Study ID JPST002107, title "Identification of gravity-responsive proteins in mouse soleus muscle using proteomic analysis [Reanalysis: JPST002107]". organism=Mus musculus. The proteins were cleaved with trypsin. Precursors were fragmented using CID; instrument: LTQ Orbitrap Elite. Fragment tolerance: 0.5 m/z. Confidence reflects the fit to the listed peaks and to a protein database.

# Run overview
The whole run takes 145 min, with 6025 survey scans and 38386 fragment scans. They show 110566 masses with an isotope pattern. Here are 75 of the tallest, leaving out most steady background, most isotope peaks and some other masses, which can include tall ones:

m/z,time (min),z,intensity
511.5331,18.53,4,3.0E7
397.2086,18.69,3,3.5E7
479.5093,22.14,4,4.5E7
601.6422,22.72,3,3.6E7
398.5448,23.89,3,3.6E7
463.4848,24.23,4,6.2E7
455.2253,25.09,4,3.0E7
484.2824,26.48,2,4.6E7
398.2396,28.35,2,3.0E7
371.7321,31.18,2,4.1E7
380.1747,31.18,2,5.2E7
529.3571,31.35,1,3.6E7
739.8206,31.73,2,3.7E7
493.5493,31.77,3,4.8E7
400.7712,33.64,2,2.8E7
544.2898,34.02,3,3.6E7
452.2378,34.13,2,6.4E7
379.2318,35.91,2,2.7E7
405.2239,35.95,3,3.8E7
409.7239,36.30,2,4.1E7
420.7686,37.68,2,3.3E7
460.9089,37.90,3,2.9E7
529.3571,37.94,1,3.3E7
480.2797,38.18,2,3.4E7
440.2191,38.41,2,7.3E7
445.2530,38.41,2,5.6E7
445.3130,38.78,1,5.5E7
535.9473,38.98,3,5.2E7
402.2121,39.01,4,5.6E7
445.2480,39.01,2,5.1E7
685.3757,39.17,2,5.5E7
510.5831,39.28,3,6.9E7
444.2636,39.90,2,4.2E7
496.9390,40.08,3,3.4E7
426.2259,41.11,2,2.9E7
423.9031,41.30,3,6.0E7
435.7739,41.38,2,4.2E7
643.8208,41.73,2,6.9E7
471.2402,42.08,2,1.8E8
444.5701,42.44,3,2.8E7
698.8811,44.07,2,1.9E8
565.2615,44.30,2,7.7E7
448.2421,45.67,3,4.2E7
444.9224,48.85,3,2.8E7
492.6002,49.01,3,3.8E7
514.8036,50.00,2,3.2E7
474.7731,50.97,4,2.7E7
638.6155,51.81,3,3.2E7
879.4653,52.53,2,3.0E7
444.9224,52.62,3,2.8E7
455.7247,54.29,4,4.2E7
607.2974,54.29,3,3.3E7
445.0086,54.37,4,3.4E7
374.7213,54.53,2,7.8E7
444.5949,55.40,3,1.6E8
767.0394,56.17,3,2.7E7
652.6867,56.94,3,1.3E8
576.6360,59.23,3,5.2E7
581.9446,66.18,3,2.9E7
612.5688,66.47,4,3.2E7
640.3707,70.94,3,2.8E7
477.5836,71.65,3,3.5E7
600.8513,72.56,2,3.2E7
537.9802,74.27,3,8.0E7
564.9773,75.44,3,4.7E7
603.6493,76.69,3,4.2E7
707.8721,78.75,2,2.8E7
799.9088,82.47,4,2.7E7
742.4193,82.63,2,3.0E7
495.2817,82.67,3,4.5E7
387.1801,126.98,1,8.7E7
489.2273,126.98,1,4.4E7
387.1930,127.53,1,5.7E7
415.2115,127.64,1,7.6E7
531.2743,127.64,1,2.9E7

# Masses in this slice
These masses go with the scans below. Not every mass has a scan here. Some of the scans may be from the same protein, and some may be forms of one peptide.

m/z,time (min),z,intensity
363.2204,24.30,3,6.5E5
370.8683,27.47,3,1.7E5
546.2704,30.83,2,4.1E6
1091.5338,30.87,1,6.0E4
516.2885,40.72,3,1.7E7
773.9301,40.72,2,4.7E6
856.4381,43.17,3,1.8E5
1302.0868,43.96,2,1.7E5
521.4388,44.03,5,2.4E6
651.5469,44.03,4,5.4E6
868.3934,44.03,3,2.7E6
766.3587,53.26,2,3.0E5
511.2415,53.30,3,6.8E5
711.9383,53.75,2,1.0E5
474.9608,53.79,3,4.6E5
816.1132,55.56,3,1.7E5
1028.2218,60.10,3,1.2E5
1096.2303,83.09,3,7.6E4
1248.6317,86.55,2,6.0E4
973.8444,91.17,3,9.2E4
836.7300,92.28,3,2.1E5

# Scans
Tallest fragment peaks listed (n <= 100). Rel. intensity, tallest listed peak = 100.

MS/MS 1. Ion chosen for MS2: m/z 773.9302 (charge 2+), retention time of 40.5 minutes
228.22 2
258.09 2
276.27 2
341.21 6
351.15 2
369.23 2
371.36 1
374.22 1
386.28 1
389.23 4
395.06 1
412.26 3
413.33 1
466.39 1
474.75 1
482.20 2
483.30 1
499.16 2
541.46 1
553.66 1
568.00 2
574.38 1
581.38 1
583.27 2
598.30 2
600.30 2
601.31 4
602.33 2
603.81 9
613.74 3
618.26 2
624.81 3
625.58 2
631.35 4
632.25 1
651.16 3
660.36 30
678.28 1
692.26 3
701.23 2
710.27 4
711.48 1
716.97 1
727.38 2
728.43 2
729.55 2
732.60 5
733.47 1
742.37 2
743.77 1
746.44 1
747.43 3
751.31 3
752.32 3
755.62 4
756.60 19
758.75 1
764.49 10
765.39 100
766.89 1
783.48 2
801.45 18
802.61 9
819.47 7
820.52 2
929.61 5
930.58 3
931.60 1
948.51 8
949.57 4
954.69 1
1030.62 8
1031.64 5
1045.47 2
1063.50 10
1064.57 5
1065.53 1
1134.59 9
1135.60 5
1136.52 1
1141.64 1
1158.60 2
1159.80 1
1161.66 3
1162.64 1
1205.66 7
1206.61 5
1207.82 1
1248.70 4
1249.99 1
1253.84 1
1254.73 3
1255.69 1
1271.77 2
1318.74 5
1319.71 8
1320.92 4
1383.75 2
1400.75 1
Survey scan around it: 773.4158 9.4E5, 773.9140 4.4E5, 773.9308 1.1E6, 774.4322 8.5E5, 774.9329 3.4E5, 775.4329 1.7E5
Top hit: QVASMTKPTTIIEK
Certainty: confident
From: Fatty acid-binding protein, heart (Fabp3, P11404)
Assigned peaks:
| m/z | ion |
|---|---|
| 389.23 | y3 |
| 601.31 | b6-17 |
| 602.33 | b6-17 13C |
| 618.26 | b6 |
| 624.81 | y11^2+ |
| 660.36 | y12^2+ |
| 728.43 | b7-18 |
| 765.39 | parent-18^2+ |
| 801.45 | y7 |
| 802.61 | y7 13C |
| 929.61 | y8 |
| 930.58 | y8 13C |
| 1030.62 | y9 |
| 1031.64 | y9 13C |
| 1161.66 | y10 |
| 1162.64 | y10 13C |
| 1248.70 | y11 |
| 1254.73 | b12-17 |
| 1255.69 | b12-17 13C |
| 1319.71 | y12 |
| 1383.75 | b13-17 |

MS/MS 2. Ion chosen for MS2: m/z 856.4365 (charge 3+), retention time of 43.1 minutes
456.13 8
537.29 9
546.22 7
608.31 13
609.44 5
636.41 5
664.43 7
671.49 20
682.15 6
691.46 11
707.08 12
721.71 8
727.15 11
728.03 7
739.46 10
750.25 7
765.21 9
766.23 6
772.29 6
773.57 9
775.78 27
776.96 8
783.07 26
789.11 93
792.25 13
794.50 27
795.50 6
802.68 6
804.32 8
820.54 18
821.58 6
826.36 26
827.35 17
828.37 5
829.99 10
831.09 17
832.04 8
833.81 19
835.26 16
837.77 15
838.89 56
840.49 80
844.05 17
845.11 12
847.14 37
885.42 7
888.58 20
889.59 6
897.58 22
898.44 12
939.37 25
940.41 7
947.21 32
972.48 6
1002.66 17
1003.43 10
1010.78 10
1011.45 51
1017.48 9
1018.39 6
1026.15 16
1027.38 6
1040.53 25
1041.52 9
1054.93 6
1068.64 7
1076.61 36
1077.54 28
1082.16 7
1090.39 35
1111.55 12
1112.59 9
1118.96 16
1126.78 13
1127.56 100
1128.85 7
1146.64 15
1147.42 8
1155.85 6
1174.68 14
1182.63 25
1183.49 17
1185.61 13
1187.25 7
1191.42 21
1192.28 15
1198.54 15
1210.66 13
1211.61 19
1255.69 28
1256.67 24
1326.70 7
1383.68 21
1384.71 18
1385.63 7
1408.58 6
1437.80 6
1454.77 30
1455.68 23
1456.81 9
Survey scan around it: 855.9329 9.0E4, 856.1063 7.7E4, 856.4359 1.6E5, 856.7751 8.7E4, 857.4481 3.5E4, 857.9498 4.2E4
Top hit: GKQTMQVDEHARPQ(+0.98)TTLEQLQK
Certainty: doubtful
Alternative assignments: GKQTMQVDEHARPQTTLEQLQ(+0.98)K [doubtful]; GKQTMQVDEHARPQTTLEQ(+0.98)LQK [doubtful]
From: 3-ketoacyl-CoA thiolase, mitochondrial (Acaa2, Q8BWT1), if the peptide is right
Assigned peaks (best match):
| m/z | ion |
|---|---|
| 546.22 | b5 |
| 691.46 | b12^2+ |
| 773.57 | b7 |
| 775.78 | y13^2+ |
| 804.32 | b14^2+ |
| 840.49 | y14^2+ |
| 888.58 | b8 |
| 889.59 | b8 13C |
| 947.21 | y16^2+ |
| 1011.45 | y17^2+ |
| 1017.48 | b9 |
| 1018.39 | b9 13C |
| 1090.39 | b19^2+ |
| 1127.56 | y19^2+ |
| 1255.69 | y21^2+ |

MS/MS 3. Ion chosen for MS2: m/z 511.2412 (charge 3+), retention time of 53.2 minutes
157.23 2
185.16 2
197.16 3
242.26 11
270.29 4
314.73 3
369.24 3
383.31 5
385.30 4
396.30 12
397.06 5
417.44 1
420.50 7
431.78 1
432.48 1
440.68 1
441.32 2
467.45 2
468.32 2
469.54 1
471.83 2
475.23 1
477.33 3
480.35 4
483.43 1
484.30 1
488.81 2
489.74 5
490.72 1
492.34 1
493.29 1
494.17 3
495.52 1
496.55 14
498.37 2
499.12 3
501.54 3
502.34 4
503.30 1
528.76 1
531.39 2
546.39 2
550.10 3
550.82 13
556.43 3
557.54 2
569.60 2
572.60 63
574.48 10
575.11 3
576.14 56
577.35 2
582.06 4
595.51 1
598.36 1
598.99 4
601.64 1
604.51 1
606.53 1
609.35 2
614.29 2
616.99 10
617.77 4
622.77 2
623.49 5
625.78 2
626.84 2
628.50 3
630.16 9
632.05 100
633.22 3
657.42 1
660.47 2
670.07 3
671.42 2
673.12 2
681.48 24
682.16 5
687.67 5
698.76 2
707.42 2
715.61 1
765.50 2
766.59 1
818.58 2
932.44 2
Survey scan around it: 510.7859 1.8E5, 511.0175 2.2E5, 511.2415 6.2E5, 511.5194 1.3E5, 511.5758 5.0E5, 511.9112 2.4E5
Top hit: (+57.02)-LVDSKNFDDYMK
Certainty: fairly confident
From: Fatty acid-binding protein, heart (Fabp3, P11404)
Assigned peaks:
| m/z | ion |
|---|---|
| 242.26 | a2 |
| 270.29 | b2 |
| 385.30 | b3 |
| 488.81 | b8^2+ |
| 556.43 | y4 |
| 574.48 | y9^2+ |
| 632.05 | y10^2+ |
| 681.48 | y11^2+ |

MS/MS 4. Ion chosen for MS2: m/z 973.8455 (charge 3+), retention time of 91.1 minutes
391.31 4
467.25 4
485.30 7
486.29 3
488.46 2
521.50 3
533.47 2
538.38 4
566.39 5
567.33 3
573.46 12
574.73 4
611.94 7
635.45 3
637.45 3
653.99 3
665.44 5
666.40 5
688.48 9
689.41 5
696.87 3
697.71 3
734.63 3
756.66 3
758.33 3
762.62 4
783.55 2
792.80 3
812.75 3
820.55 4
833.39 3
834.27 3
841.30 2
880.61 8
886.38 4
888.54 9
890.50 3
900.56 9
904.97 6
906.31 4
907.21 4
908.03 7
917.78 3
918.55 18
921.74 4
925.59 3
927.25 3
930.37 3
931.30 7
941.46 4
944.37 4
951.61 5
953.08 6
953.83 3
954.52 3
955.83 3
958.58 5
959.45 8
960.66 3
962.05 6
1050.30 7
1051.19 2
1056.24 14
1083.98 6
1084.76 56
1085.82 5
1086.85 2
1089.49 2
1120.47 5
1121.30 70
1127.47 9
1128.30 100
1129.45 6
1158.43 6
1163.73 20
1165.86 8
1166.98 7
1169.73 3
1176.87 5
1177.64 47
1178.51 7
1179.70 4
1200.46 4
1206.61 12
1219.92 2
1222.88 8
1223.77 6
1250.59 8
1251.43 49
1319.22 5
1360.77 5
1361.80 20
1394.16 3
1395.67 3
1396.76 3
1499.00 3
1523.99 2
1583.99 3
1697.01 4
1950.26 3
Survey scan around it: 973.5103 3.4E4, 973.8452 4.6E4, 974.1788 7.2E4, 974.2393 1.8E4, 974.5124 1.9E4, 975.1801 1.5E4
Top hit: unassigned

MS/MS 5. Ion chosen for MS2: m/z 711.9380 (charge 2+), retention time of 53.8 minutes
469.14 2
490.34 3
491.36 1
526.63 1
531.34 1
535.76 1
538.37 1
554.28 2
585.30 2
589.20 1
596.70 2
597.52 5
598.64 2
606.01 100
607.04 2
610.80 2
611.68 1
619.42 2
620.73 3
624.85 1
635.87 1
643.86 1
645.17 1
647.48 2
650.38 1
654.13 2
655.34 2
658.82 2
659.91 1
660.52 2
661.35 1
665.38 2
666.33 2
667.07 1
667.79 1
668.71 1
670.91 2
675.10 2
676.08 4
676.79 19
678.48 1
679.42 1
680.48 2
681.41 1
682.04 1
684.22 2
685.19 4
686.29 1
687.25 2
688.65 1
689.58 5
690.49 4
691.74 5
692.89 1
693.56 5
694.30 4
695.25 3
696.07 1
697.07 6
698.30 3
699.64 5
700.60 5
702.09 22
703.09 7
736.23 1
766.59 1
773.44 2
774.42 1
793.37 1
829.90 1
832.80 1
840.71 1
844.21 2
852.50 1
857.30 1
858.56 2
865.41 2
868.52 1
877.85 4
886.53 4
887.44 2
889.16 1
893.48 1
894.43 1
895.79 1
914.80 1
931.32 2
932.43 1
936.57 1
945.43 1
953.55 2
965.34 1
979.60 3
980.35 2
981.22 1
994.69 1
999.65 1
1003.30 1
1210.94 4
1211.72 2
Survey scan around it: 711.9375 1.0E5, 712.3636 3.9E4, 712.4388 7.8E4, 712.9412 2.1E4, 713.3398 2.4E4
Top hit: IVPNILLEQGKAK
Certainty: fairly confident
From: Citrate synthase, mitochondrial (Cs, Q9CZU6)
Assigned peaks:
| m/z | ion |
|---|---|
| 606.01 | y11^2+ |
| 660.52 | y6 |
| 661.35 | y6 13C |
| 773.44 | y7 |
| 886.53 | y8 |
| 887.44 | y8 13C |
| 1210.94 | y11 |

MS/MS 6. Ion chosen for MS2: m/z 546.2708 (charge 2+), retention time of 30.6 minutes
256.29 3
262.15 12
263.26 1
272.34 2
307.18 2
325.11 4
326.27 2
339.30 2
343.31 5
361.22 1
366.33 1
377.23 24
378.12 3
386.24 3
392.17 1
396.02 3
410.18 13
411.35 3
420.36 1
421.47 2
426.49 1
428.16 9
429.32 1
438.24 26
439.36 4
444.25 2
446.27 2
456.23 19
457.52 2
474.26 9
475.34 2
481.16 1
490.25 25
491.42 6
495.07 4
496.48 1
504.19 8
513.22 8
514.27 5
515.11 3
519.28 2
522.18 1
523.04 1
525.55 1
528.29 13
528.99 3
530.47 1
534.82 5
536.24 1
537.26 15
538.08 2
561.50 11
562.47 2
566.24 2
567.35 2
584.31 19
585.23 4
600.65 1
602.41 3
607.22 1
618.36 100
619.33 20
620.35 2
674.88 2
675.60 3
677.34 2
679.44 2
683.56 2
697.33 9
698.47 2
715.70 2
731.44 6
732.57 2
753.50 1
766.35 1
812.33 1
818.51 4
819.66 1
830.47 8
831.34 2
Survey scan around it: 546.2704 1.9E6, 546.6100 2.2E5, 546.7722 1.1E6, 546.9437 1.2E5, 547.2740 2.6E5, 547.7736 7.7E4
Top hit: EGSSIGAIDSR
Certainty: confident
From: Citrate synthase, mitochondrial (Cs, Q9CZU6)
Assigned peaks:
| m/z | ion |
|---|---|
| 262.15 | y2 |
| 343.31 | b4-18 |
| 377.23 | y3 |
| 378.12 | y3 13C |
| 446.27 | a5 |
| 456.23 | b5-18 |
| 474.26 | b5 |
| 475.34 | b5 13C |
| 490.25 | y4 |
| 491.42 | y4 13C |
| 513.22 | b6-18 |
| 537.26 | parent-18^2+ |
| 561.50 | y5 |
| 562.47 | y5 13C |
| 584.31 | b7-18 |
| 585.23 | b7-18 13C |
| 602.41 | b7 |
| 618.36 | y6 |
| 619.33 | y6 13C |
| 697.33 | b8-18 |
| 698.47 | b8-18 13C |
| 731.44 | y7 |
| 732.57 | y7 13C |
| 818.51 | y8 |
| 819.66 | y8 13C |
| 830.47 | b9 |
| 831.34 | b9 13C |

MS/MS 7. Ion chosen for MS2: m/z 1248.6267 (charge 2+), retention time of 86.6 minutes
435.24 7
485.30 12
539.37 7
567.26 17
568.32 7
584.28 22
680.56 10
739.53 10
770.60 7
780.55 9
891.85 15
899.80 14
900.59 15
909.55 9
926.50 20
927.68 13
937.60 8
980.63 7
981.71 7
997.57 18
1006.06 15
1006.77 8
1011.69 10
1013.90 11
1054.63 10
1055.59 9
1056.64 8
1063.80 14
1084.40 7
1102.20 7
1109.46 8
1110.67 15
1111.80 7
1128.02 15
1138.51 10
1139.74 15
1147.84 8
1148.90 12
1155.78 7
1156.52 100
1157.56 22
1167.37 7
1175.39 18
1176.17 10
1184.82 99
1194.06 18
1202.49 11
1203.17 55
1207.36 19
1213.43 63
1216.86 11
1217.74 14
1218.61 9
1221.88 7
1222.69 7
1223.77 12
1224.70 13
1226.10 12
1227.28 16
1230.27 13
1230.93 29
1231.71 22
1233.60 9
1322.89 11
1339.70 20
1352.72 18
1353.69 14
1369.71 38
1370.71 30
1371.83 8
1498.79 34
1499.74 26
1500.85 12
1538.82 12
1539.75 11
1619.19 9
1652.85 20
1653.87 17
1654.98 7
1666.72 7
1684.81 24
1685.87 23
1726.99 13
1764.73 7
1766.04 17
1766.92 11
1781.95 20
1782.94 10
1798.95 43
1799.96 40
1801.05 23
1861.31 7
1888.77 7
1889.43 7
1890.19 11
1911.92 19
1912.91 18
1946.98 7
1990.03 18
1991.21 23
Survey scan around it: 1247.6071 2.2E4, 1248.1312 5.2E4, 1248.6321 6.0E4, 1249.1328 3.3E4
Top hit: AIWNVINWENVTERYTAC(+57.02)KK selected as M+1
Certainty: confident
From: Superoxide dismutase [Mn], mitochondrial (Sod2, P09671)
Assigned peaks:
| m/z | ion |
|---|---|
| 435.24 | y3 |
| 485.30 | b4 |
| 567.26 | b5-17 |
| 568.32 | b5-17 13C |
| 584.28 | b5 |
| 926.50 | y7 |
| 927.68 | y7 13C |
| 980.63 | b8-17 |
| 997.57 | b8 |
| 1006.06 | y16^2+ |
| 1055.59 | y8 |
| 1109.46 | b9-17 |
| 1156.52 | y9 |
| 1157.56 | y9 13C |
| 1222.69 | b10-18 |
| 1339.70 | b11 |
| 1352.72 | y11-17 |
| 1353.69 | y11-17 13C |
| 1369.71 | y11 |
| 1370.71 | y11 13C |
| 1498.79 | y12 |
| 1499.74 | y12 13C |
| 1666.72 | y13-18 |
| 1684.81 | y13 |
| 1685.87 | y13 13C |
| 1798.95 | y14 |
| 1799.96 | y14 13C |
| 1911.92 | y15 |
| 1912.91 | y15 13C |
| 1990.03 | b16 |
| 1991.21 | b16 13C |

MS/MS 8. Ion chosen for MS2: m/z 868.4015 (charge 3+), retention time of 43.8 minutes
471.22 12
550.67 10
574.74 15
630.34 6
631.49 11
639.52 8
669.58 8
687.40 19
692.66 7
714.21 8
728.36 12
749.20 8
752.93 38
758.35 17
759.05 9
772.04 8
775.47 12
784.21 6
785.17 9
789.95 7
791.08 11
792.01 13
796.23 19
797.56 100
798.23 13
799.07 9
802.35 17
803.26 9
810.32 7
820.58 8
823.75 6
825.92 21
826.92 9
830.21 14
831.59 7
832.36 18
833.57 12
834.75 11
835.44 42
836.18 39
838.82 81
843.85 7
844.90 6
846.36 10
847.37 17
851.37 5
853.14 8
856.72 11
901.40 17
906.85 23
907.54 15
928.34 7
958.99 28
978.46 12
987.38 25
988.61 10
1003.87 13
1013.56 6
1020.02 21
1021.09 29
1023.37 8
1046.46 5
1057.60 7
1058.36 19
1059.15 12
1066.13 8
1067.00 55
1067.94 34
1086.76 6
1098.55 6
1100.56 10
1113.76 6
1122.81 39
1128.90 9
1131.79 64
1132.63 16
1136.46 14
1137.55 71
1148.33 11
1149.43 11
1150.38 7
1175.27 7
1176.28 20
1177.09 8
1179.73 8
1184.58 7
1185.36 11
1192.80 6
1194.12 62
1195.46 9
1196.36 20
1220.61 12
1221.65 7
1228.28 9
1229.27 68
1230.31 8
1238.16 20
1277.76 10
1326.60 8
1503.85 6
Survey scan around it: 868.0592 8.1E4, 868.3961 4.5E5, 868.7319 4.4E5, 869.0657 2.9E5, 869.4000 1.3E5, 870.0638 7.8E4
Top hit: VNKEC(+57.02)C(+57.02)HGDLLEC(+57.02)ADDRAELAK
Certainty: fairly confident
From: Albumin (Alb, P07724)
Assigned peaks:
| m/z | ion |
|---|---|
| 471.22 | b4 |
| 550.67 | b9^2+ |
| 630.34 | y11-18^2+ |
| 639.52 | y11^2+ |
| 687.40 | y6 |
| 728.36 | b12^2+ |
| 797.56 | y20^3+ |
| 802.35 | y7 |
| 803.26 | y7 13C |
| 838.82 | y15^2+ |
| 843.85 | b14^2+ |
| 901.40 | b15^2+ |
| 906.85 | y16^2+ |
| 928.34 | b7 |
| 958.99 | b16^2+ |
| 987.38 | y17^2+ |
| 1067.00 | y18^2+ |
| 1100.56 | b9 |
| 1131.79 | y19^2+ |
| 1184.58 | b20-18^2+ |
| 1195.46 | b10-18 or y20^2+ |
| 1229.27 | b21^2+ |
| 1277.76 | y11 |
| 1326.60 | b11 |
| 1503.85 | y13 |

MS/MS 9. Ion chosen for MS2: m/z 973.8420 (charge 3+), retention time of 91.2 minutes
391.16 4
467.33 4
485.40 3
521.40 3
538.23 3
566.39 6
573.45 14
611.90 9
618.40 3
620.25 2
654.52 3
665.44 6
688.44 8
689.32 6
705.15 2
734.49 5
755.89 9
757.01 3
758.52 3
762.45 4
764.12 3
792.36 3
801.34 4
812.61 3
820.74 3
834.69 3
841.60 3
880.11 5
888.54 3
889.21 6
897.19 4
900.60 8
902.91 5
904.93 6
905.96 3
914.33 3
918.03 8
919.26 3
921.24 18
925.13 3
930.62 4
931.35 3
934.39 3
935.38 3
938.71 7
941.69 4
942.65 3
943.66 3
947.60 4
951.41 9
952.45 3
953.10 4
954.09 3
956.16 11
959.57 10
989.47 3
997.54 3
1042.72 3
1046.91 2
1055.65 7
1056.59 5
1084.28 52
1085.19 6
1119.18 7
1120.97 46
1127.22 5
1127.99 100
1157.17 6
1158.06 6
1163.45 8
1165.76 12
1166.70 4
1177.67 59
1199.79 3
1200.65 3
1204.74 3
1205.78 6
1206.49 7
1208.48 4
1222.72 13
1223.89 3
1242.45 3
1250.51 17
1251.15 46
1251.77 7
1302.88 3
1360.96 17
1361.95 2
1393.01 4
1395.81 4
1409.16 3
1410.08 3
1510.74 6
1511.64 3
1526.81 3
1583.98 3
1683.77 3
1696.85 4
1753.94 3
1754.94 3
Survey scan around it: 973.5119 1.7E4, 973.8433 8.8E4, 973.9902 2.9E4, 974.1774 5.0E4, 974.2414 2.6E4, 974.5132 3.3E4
Top hit: unassigned

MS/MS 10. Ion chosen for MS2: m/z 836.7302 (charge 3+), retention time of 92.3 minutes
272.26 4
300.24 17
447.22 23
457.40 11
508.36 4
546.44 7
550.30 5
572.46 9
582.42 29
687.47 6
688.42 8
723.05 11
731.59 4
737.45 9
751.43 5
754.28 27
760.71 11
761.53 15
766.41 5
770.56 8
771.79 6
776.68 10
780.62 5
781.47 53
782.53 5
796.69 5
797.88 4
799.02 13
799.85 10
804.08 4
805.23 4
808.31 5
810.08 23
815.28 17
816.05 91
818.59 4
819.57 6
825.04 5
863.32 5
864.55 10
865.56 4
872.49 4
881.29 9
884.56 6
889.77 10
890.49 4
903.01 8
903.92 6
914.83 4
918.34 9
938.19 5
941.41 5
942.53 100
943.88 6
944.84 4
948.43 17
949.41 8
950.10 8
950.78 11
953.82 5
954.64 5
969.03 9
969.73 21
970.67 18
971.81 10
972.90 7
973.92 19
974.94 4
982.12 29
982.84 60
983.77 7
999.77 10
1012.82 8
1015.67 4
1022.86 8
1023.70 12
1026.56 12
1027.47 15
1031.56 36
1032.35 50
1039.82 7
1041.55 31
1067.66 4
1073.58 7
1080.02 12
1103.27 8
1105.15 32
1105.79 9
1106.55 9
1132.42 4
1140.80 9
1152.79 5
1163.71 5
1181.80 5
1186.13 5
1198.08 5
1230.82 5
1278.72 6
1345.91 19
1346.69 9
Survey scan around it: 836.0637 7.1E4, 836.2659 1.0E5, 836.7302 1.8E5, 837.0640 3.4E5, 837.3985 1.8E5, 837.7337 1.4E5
Top hit: (+42.01)-ADAFVGTWKLVDSKNFDDYM(+15.99)K
Certainty: confident
From: Fatty acid-binding protein, heart (Fabp3, P11404)
Assigned peaks:
| m/z | ion |
|---|---|
| 272.26 | a3 |
| 300.24 | b3 |
| 447.22 | b4 |
| 457.40 | y3 |
| 546.44 | b5 |
| 572.46 | y4 |
| 582.42 | y9^2+ |
| 687.47 | y5 |
| 688.42 | y17^3+ |
| 810.08 | y13^2+ |
| 872.49 | b8-18 |
| 890.49 | b8 |
| 948.43 | y7 |
| 949.41 | y7 13C |
| 953.82 | y15^2+ |
| 969.03 | b17^2+ |
| 982.12 | y16^2+ |
| 1026.56 | b18^2+ |
| 1031.56 | y17^2+ |
| 1105.15 | y18^2+ |
| 1140.80 | y19^2+ |
| 1163.71 | y9 |
| 1181.80 | b20^2+ |
| 1198.08 | y20^2+ |
| 1230.82 | b11 |
| 1278.72 | y10 |
| 1345.91 | b12 |

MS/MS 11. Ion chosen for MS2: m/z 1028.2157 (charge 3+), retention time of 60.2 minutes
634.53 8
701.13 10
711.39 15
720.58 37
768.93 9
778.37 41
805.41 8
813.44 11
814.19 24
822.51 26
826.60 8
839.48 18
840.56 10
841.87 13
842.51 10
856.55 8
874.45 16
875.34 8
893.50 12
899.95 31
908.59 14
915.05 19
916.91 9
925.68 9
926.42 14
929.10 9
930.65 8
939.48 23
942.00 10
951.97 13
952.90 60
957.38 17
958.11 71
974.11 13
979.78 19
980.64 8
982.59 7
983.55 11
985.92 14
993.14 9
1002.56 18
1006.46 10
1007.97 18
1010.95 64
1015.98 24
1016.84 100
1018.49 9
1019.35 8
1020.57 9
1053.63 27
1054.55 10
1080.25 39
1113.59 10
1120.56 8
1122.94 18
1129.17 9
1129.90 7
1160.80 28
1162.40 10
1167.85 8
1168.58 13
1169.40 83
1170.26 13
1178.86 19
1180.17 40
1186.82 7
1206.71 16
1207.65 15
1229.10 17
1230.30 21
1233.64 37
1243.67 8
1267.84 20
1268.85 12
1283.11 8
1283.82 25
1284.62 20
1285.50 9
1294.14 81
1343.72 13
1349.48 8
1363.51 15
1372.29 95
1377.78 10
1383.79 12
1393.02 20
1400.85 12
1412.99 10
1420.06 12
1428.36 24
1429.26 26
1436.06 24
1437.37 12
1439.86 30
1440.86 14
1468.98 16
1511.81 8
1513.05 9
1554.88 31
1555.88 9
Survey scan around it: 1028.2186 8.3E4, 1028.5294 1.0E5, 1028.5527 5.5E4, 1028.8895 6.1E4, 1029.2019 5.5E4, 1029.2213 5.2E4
Top hit: QVASMTKPTTIIEKN(+0.98)GDTITIKTQSTFK
Certainty: fairly confident
From: Fatty acid-binding protein, heart (Fabp3, P11404)
Assigned peaks:
| m/z | ion |
|---|---|
| 634.53 | y11^2+ |
| 701.13 | b13^2+ |
| 711.39 | y6 |
| 720.58 | y13^2+ |
| 778.37 | y14^2+ |
| 822.51 | b15^2+ or y7-17 |
| 826.60 | b8-17 |
| 839.48 | y7 |
| 840.56 | y7 13C |
| 856.55 | y23^3+ |
| 908.59 | b17^2+ |
| 930.65 | b26^3+ |
| 952.90 | y26^3+ or y8 |
| 1053.63 | y9 |
| 1054.55 | y9 13C |
| 1122.94 | b21^2+ |
| 1169.40 | y21^2+ |
| 1186.82 | b22^2+ |
| 1233.64 | y22^2+ |
| 1267.84 | y11 |
| 1268.85 | y11 13C |
| 1283.82 | y23^2+ |
| 1349.48 | y24^2+ |
| 1383.79 | b13-17 or y25-18^2+ |
| 1393.02 | y25^2+ |
| 1400.85 | b13 |
| 1428.36 | y26^2+ |
| 1439.86 | y13 |
| 1440.86 | y13 13C |
| 1468.98 | b27^2+ or y27-18^2+ |
| 1511.81 | b14-17 |
| 1554.88 | y14 |
| 1555.88 | y14 13C |

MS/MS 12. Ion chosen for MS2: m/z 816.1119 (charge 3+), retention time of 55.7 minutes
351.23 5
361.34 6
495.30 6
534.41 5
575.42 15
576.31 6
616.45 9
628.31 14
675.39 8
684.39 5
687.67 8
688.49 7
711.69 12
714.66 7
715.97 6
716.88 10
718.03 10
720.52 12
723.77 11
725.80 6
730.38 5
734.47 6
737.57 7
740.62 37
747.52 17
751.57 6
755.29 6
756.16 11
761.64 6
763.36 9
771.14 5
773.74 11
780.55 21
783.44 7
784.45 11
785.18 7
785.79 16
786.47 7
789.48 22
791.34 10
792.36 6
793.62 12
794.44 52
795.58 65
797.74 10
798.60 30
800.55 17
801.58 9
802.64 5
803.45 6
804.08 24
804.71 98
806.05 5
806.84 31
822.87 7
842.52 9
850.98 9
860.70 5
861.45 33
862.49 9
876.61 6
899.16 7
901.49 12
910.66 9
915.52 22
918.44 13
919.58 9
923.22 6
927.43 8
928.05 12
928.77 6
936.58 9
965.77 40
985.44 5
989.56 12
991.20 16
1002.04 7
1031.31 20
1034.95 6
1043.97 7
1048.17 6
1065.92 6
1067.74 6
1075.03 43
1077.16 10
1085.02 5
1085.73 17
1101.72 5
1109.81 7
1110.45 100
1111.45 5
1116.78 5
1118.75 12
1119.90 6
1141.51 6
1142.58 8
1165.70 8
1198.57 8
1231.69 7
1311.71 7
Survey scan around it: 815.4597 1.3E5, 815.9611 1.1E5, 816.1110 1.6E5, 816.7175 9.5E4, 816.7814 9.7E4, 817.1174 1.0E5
Relative to scan 11, the neutral mass is about 636.31 Da lighter. Moved by the same mass, divided by the ion's charge: scan 11's y22^2+ to 915.52 (y16^2+ here), y23^2+ to 965.77 (y17^2+ here), y24^2+ to 1031.31 (y18^2+ here), y25^2+ to 1075.03 (y19^2+ here), y26^2+ to 1110.45 (y20^2+ here).
Top hit: QVASMTK(+57.02)PTTIIEKNGDTITIK
Certainty: leaning
From: Fatty acid-binding protein, heart (Fabp3, P11404), if the peptide is right
Assigned peaks:
| m/z | ion |
|---|---|
| 361.34 | y3 |
| 575.42 | y5 |
| 576.31 | y5 13C |
| 616.45 | y11^2+ |
| 716.88 | y19^3+ |
| 720.52 | b13-18^2+ |
| 723.77 | y13^2+ |
| 740.62 | y20^3+ |
| 747.52 | y7 |
| 773.74 | y21^3+ or y14^2+ |
| 784.45 | b14-18^2+ |
| 786.47 | b7-17 |
| 793.62 | b14^2+ |
| 803.45 | b7 |
| 861.45 | y8 |
| 862.49 | y8 13C |
| 915.52 | y16^2+ |
| 936.58 | b17^2+ |
| 965.77 | y17^2+ |
| 989.56 | y9 |
| 1031.31 | y18^2+ |
| 1075.03 | y19^2+ |
| 1110.45 | y20^2+ |
| 1118.75 | y10 |
| 1119.90 | y10 13C |
| 1231.69 | y11 |

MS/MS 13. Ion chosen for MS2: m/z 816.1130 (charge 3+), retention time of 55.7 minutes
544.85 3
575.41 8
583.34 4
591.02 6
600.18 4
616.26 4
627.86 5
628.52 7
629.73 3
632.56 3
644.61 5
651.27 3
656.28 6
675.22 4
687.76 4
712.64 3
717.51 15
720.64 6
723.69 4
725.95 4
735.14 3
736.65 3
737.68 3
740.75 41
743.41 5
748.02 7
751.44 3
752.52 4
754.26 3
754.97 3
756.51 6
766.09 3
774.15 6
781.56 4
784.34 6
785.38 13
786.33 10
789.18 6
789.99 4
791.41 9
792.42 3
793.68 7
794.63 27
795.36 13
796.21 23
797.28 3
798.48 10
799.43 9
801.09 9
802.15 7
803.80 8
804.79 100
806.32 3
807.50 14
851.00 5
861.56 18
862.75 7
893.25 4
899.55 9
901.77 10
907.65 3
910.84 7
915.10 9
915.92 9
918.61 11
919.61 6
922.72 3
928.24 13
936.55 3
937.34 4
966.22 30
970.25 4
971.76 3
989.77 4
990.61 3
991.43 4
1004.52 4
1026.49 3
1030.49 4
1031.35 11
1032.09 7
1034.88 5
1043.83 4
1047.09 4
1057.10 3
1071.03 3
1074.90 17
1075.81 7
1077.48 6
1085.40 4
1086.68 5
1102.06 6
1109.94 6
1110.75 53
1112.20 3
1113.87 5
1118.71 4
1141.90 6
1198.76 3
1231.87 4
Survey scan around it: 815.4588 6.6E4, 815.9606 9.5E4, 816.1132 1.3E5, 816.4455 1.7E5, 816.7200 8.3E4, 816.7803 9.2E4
Compared with scan 11, this peptide measures about 636.31 Da lighter. Shifted by that mass, divided by the ion's charge: scan 11's y22^2+ to 915.10 (y16^2+ here), y24^2+ to 1031.35 (y18^2+ here), y25^2+ to 1074.90 (y19^2+ here).
Top hit: QVASMTK(+57.02)PTTIIEKNGDTITIK
Certainty: tentative
Alternative assignments: QVASM(+57.02)TKPTTIIEKNGDTITIK [doubtful]
From: Fatty acid-binding protein, heart (Fabp3, P11404)
Assigned peaks (best match):
| m/z | ion |
|---|---|
| 575.41 | y5 |
| 740.75 | y20^3+ |
| 785.38 | b7-18 |
| 861.56 | y8 |
| 862.75 | y8 13C |
| 915.10 | y16^2+ |
| 1031.35 | y18^2+ |
| 1074.90 | y19^2+ |

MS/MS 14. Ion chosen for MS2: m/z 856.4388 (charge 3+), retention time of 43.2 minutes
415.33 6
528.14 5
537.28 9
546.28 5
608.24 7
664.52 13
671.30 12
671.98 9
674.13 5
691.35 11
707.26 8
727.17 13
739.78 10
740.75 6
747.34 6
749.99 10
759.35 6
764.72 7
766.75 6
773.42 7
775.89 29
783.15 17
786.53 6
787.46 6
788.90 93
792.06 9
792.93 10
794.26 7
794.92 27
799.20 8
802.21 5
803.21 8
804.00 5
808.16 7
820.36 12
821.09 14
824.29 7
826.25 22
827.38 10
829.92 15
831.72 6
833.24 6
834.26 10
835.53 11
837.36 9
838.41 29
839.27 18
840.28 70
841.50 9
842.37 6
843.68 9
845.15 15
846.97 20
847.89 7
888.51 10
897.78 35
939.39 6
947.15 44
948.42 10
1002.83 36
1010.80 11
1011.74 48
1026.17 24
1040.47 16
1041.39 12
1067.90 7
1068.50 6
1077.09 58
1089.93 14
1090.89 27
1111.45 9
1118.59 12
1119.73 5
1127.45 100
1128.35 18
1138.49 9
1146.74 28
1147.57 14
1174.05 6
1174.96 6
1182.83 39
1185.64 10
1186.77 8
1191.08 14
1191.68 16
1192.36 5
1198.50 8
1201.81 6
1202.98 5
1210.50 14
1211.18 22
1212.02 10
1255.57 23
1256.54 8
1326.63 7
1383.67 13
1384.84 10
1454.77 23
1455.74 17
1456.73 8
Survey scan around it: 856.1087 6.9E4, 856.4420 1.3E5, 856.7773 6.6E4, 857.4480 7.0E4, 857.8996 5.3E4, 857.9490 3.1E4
Top hit: GKQTMQVDEHARPQTTLEQ(+0.98)LQK
Certainty: tentative
Alternative assignments: GKQTMQVDEHARPQTTLEQLQ(+0.98)K [doubtful]; GKQTMQVDEHARPQ(+0.98)TTLEQLQK [doubtful]
From: 3-ketoacyl-CoA thiolase, mitochondrial (Acaa2, Q8BWT1)
Assigned peaks (best match):
| m/z | ion |
|---|---|
| 415.33 | b4 |
| 546.28 | b5 |
| 671.98 | y11^2+ |
| 674.13 | b6 |
| 691.35 | b12^2+ |
| 707.26 | y12^2+ |
| 739.78 | b13^2+ |
| 759.35 | y6 |
| 773.42 | b7 |
| 775.89 | y13^2+ |
| 794.92 | y20^3+ or b14-18^2+ |
| 840.28 | y14^2+ |
| 888.51 | b8 |
| 897.78 | y15^2+ |
| 947.15 | y16^2+ |
| 1011.74 | y17^2+ |
| 1026.17 | b18^2+ |
| 1077.09 | y18^2+ |
| 1090.89 | b19^2+ |
| 1127.45 | y19^2+ |
| 1191.68 | y20^2+ |
| 1211.18 | b21^2+ |
| 1255.57 | y21^2+ |

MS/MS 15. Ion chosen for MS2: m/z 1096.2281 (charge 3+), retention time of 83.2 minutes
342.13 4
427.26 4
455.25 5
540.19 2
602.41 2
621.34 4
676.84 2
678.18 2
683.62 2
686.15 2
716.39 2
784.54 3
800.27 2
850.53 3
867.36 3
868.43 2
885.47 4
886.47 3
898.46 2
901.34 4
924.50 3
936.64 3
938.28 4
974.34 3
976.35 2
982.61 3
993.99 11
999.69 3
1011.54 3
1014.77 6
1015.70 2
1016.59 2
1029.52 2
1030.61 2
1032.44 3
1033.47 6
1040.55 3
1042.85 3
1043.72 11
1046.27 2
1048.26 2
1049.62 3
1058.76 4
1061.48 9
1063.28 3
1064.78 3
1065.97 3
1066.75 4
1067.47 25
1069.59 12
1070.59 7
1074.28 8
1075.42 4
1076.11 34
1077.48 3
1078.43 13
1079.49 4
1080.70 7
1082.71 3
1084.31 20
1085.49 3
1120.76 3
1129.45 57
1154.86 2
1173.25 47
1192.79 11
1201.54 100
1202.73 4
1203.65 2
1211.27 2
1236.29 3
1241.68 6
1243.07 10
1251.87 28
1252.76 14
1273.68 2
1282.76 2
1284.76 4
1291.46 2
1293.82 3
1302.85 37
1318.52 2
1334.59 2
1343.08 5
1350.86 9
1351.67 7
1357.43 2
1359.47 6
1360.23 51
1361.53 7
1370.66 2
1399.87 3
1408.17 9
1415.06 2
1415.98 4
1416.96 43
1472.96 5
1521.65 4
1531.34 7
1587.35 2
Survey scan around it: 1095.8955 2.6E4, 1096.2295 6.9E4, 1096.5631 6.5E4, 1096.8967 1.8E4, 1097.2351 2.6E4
Top hit: IIDIIDTTGSGDVN(+0.98)TATEVEPKDGEIIGLSGR
Certainty: leaning
From: Tripeptidyl-peptidase 2 (Tpp2, Q64514), if the peptide is right
Assigned peaks:
| m/z | ion |
|---|---|
| 342.13 | b3 |
| 455.25 | b4 |
| 602.41 | y6 |
| 784.54 | b7 |
| 850.53 | y16^2+ |
| 885.47 | b8 |
| 886.47 | b8 13C |
| 924.50 | b9-18 |
| 936.64 | y18^2+ |
| 993.99 | y19^2+ |
| 1011.54 | b10-18 |
| 1029.52 | b10 |
| 1043.72 | y20^2+ |
| 1069.59 | b11-17 |
| 1070.59 | b11-17 13C |
| 1129.45 | y22^2+ |
| 1173.25 | y23^2+ |
| 1192.79 | y24-18^2+ |
| 1201.54 | b12 or y24^2+ |
| 1241.68 | y12 |
| 1243.07 | y25-18^2+ |
| 1251.87 | y25^2+ |
| 1302.85 | y26^2+ |
| 1360.23 | y27^2+ |
| 1370.66 | y13 |
| 1399.87 | b27^2+ |
| 1408.17 | y28-17^2+ or y28-18^2+ |
| 1416.96 | y28^2+ |
| 1587.35 | y31^2+ |

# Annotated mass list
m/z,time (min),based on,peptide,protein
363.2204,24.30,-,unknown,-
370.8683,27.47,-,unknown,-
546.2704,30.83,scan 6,EGSSIGAIDSR,Cs
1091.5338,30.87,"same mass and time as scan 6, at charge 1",EGSSIGAIDSR,Cs
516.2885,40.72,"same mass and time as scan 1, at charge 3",QVASMTKPTTIIEK,Fabp3
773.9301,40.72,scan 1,QVASMTKPTTIIEK,Fabp3
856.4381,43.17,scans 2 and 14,GKQTMQVDEHARPQTTLEQ(+0.98)LQK (site uncertain),Acaa2
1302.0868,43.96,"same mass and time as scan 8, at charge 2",VNKEC(+57.02)C(+57.02)HGDLLEC(+57.02)ADDRAELAK,Alb
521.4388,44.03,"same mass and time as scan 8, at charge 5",VNKEC(+57.02)C(+57.02)HGDLLEC(+57.02)ADDRAELAK,Alb
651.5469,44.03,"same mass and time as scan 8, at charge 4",VNKEC(+57.02)C(+57.02)HGDLLEC(+57.02)ADDRAELAK,Alb
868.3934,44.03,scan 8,VNKEC(+57.02)C(+57.02)HGDLLEC(+57.02)ADDRAELAK,Alb
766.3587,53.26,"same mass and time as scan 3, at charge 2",(+57.02)-LVDSKNFDDYMK,Fabp3
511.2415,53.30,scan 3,(+57.02)-LVDSKNFDDYMK,Fabp3
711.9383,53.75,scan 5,IVPNILLEQGKAK,Cs
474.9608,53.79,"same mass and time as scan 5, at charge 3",IVPNILLEQGKAK,Cs
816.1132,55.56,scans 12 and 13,QVASMTK(+57.02)PTTIIEKNGDTITIK (uncertain),"Fabp3, if the peptide is right"
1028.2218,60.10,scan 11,QVASMTKPTTIIEKN(+0.98)GDTITIKTQSTFK,Fabp3
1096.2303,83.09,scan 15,IIDIIDTTGSGDVN(+0.98)TATEVEPKDGEIIGLSGR (uncertain),"Tpp2, if the peptide is right"
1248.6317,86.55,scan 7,AIWNVINWENVTERYTAC(+57.02)KK selected as M+1,Sod2
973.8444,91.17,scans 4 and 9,unknown,-
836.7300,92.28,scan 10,(+42.01)-ADAFVGTWKLVDSKNFDDYM(+15.99)K,Fabp3

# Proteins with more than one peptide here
- Scans 1, 3, 10, 11 and 13: 5 peptides of Fatty acid-binding protein, heart (Fabp3, P11404). These scans cover residues 2-22 and 32-59 of its 133 residues. Scan 12 may belong here too.
- Scans 5 and 6: 2 peptides of Citrate synthase, mitochondrial (Cs, Q9CZU6). These scans cover residues 223-233 and 383-395 of its 464 residues.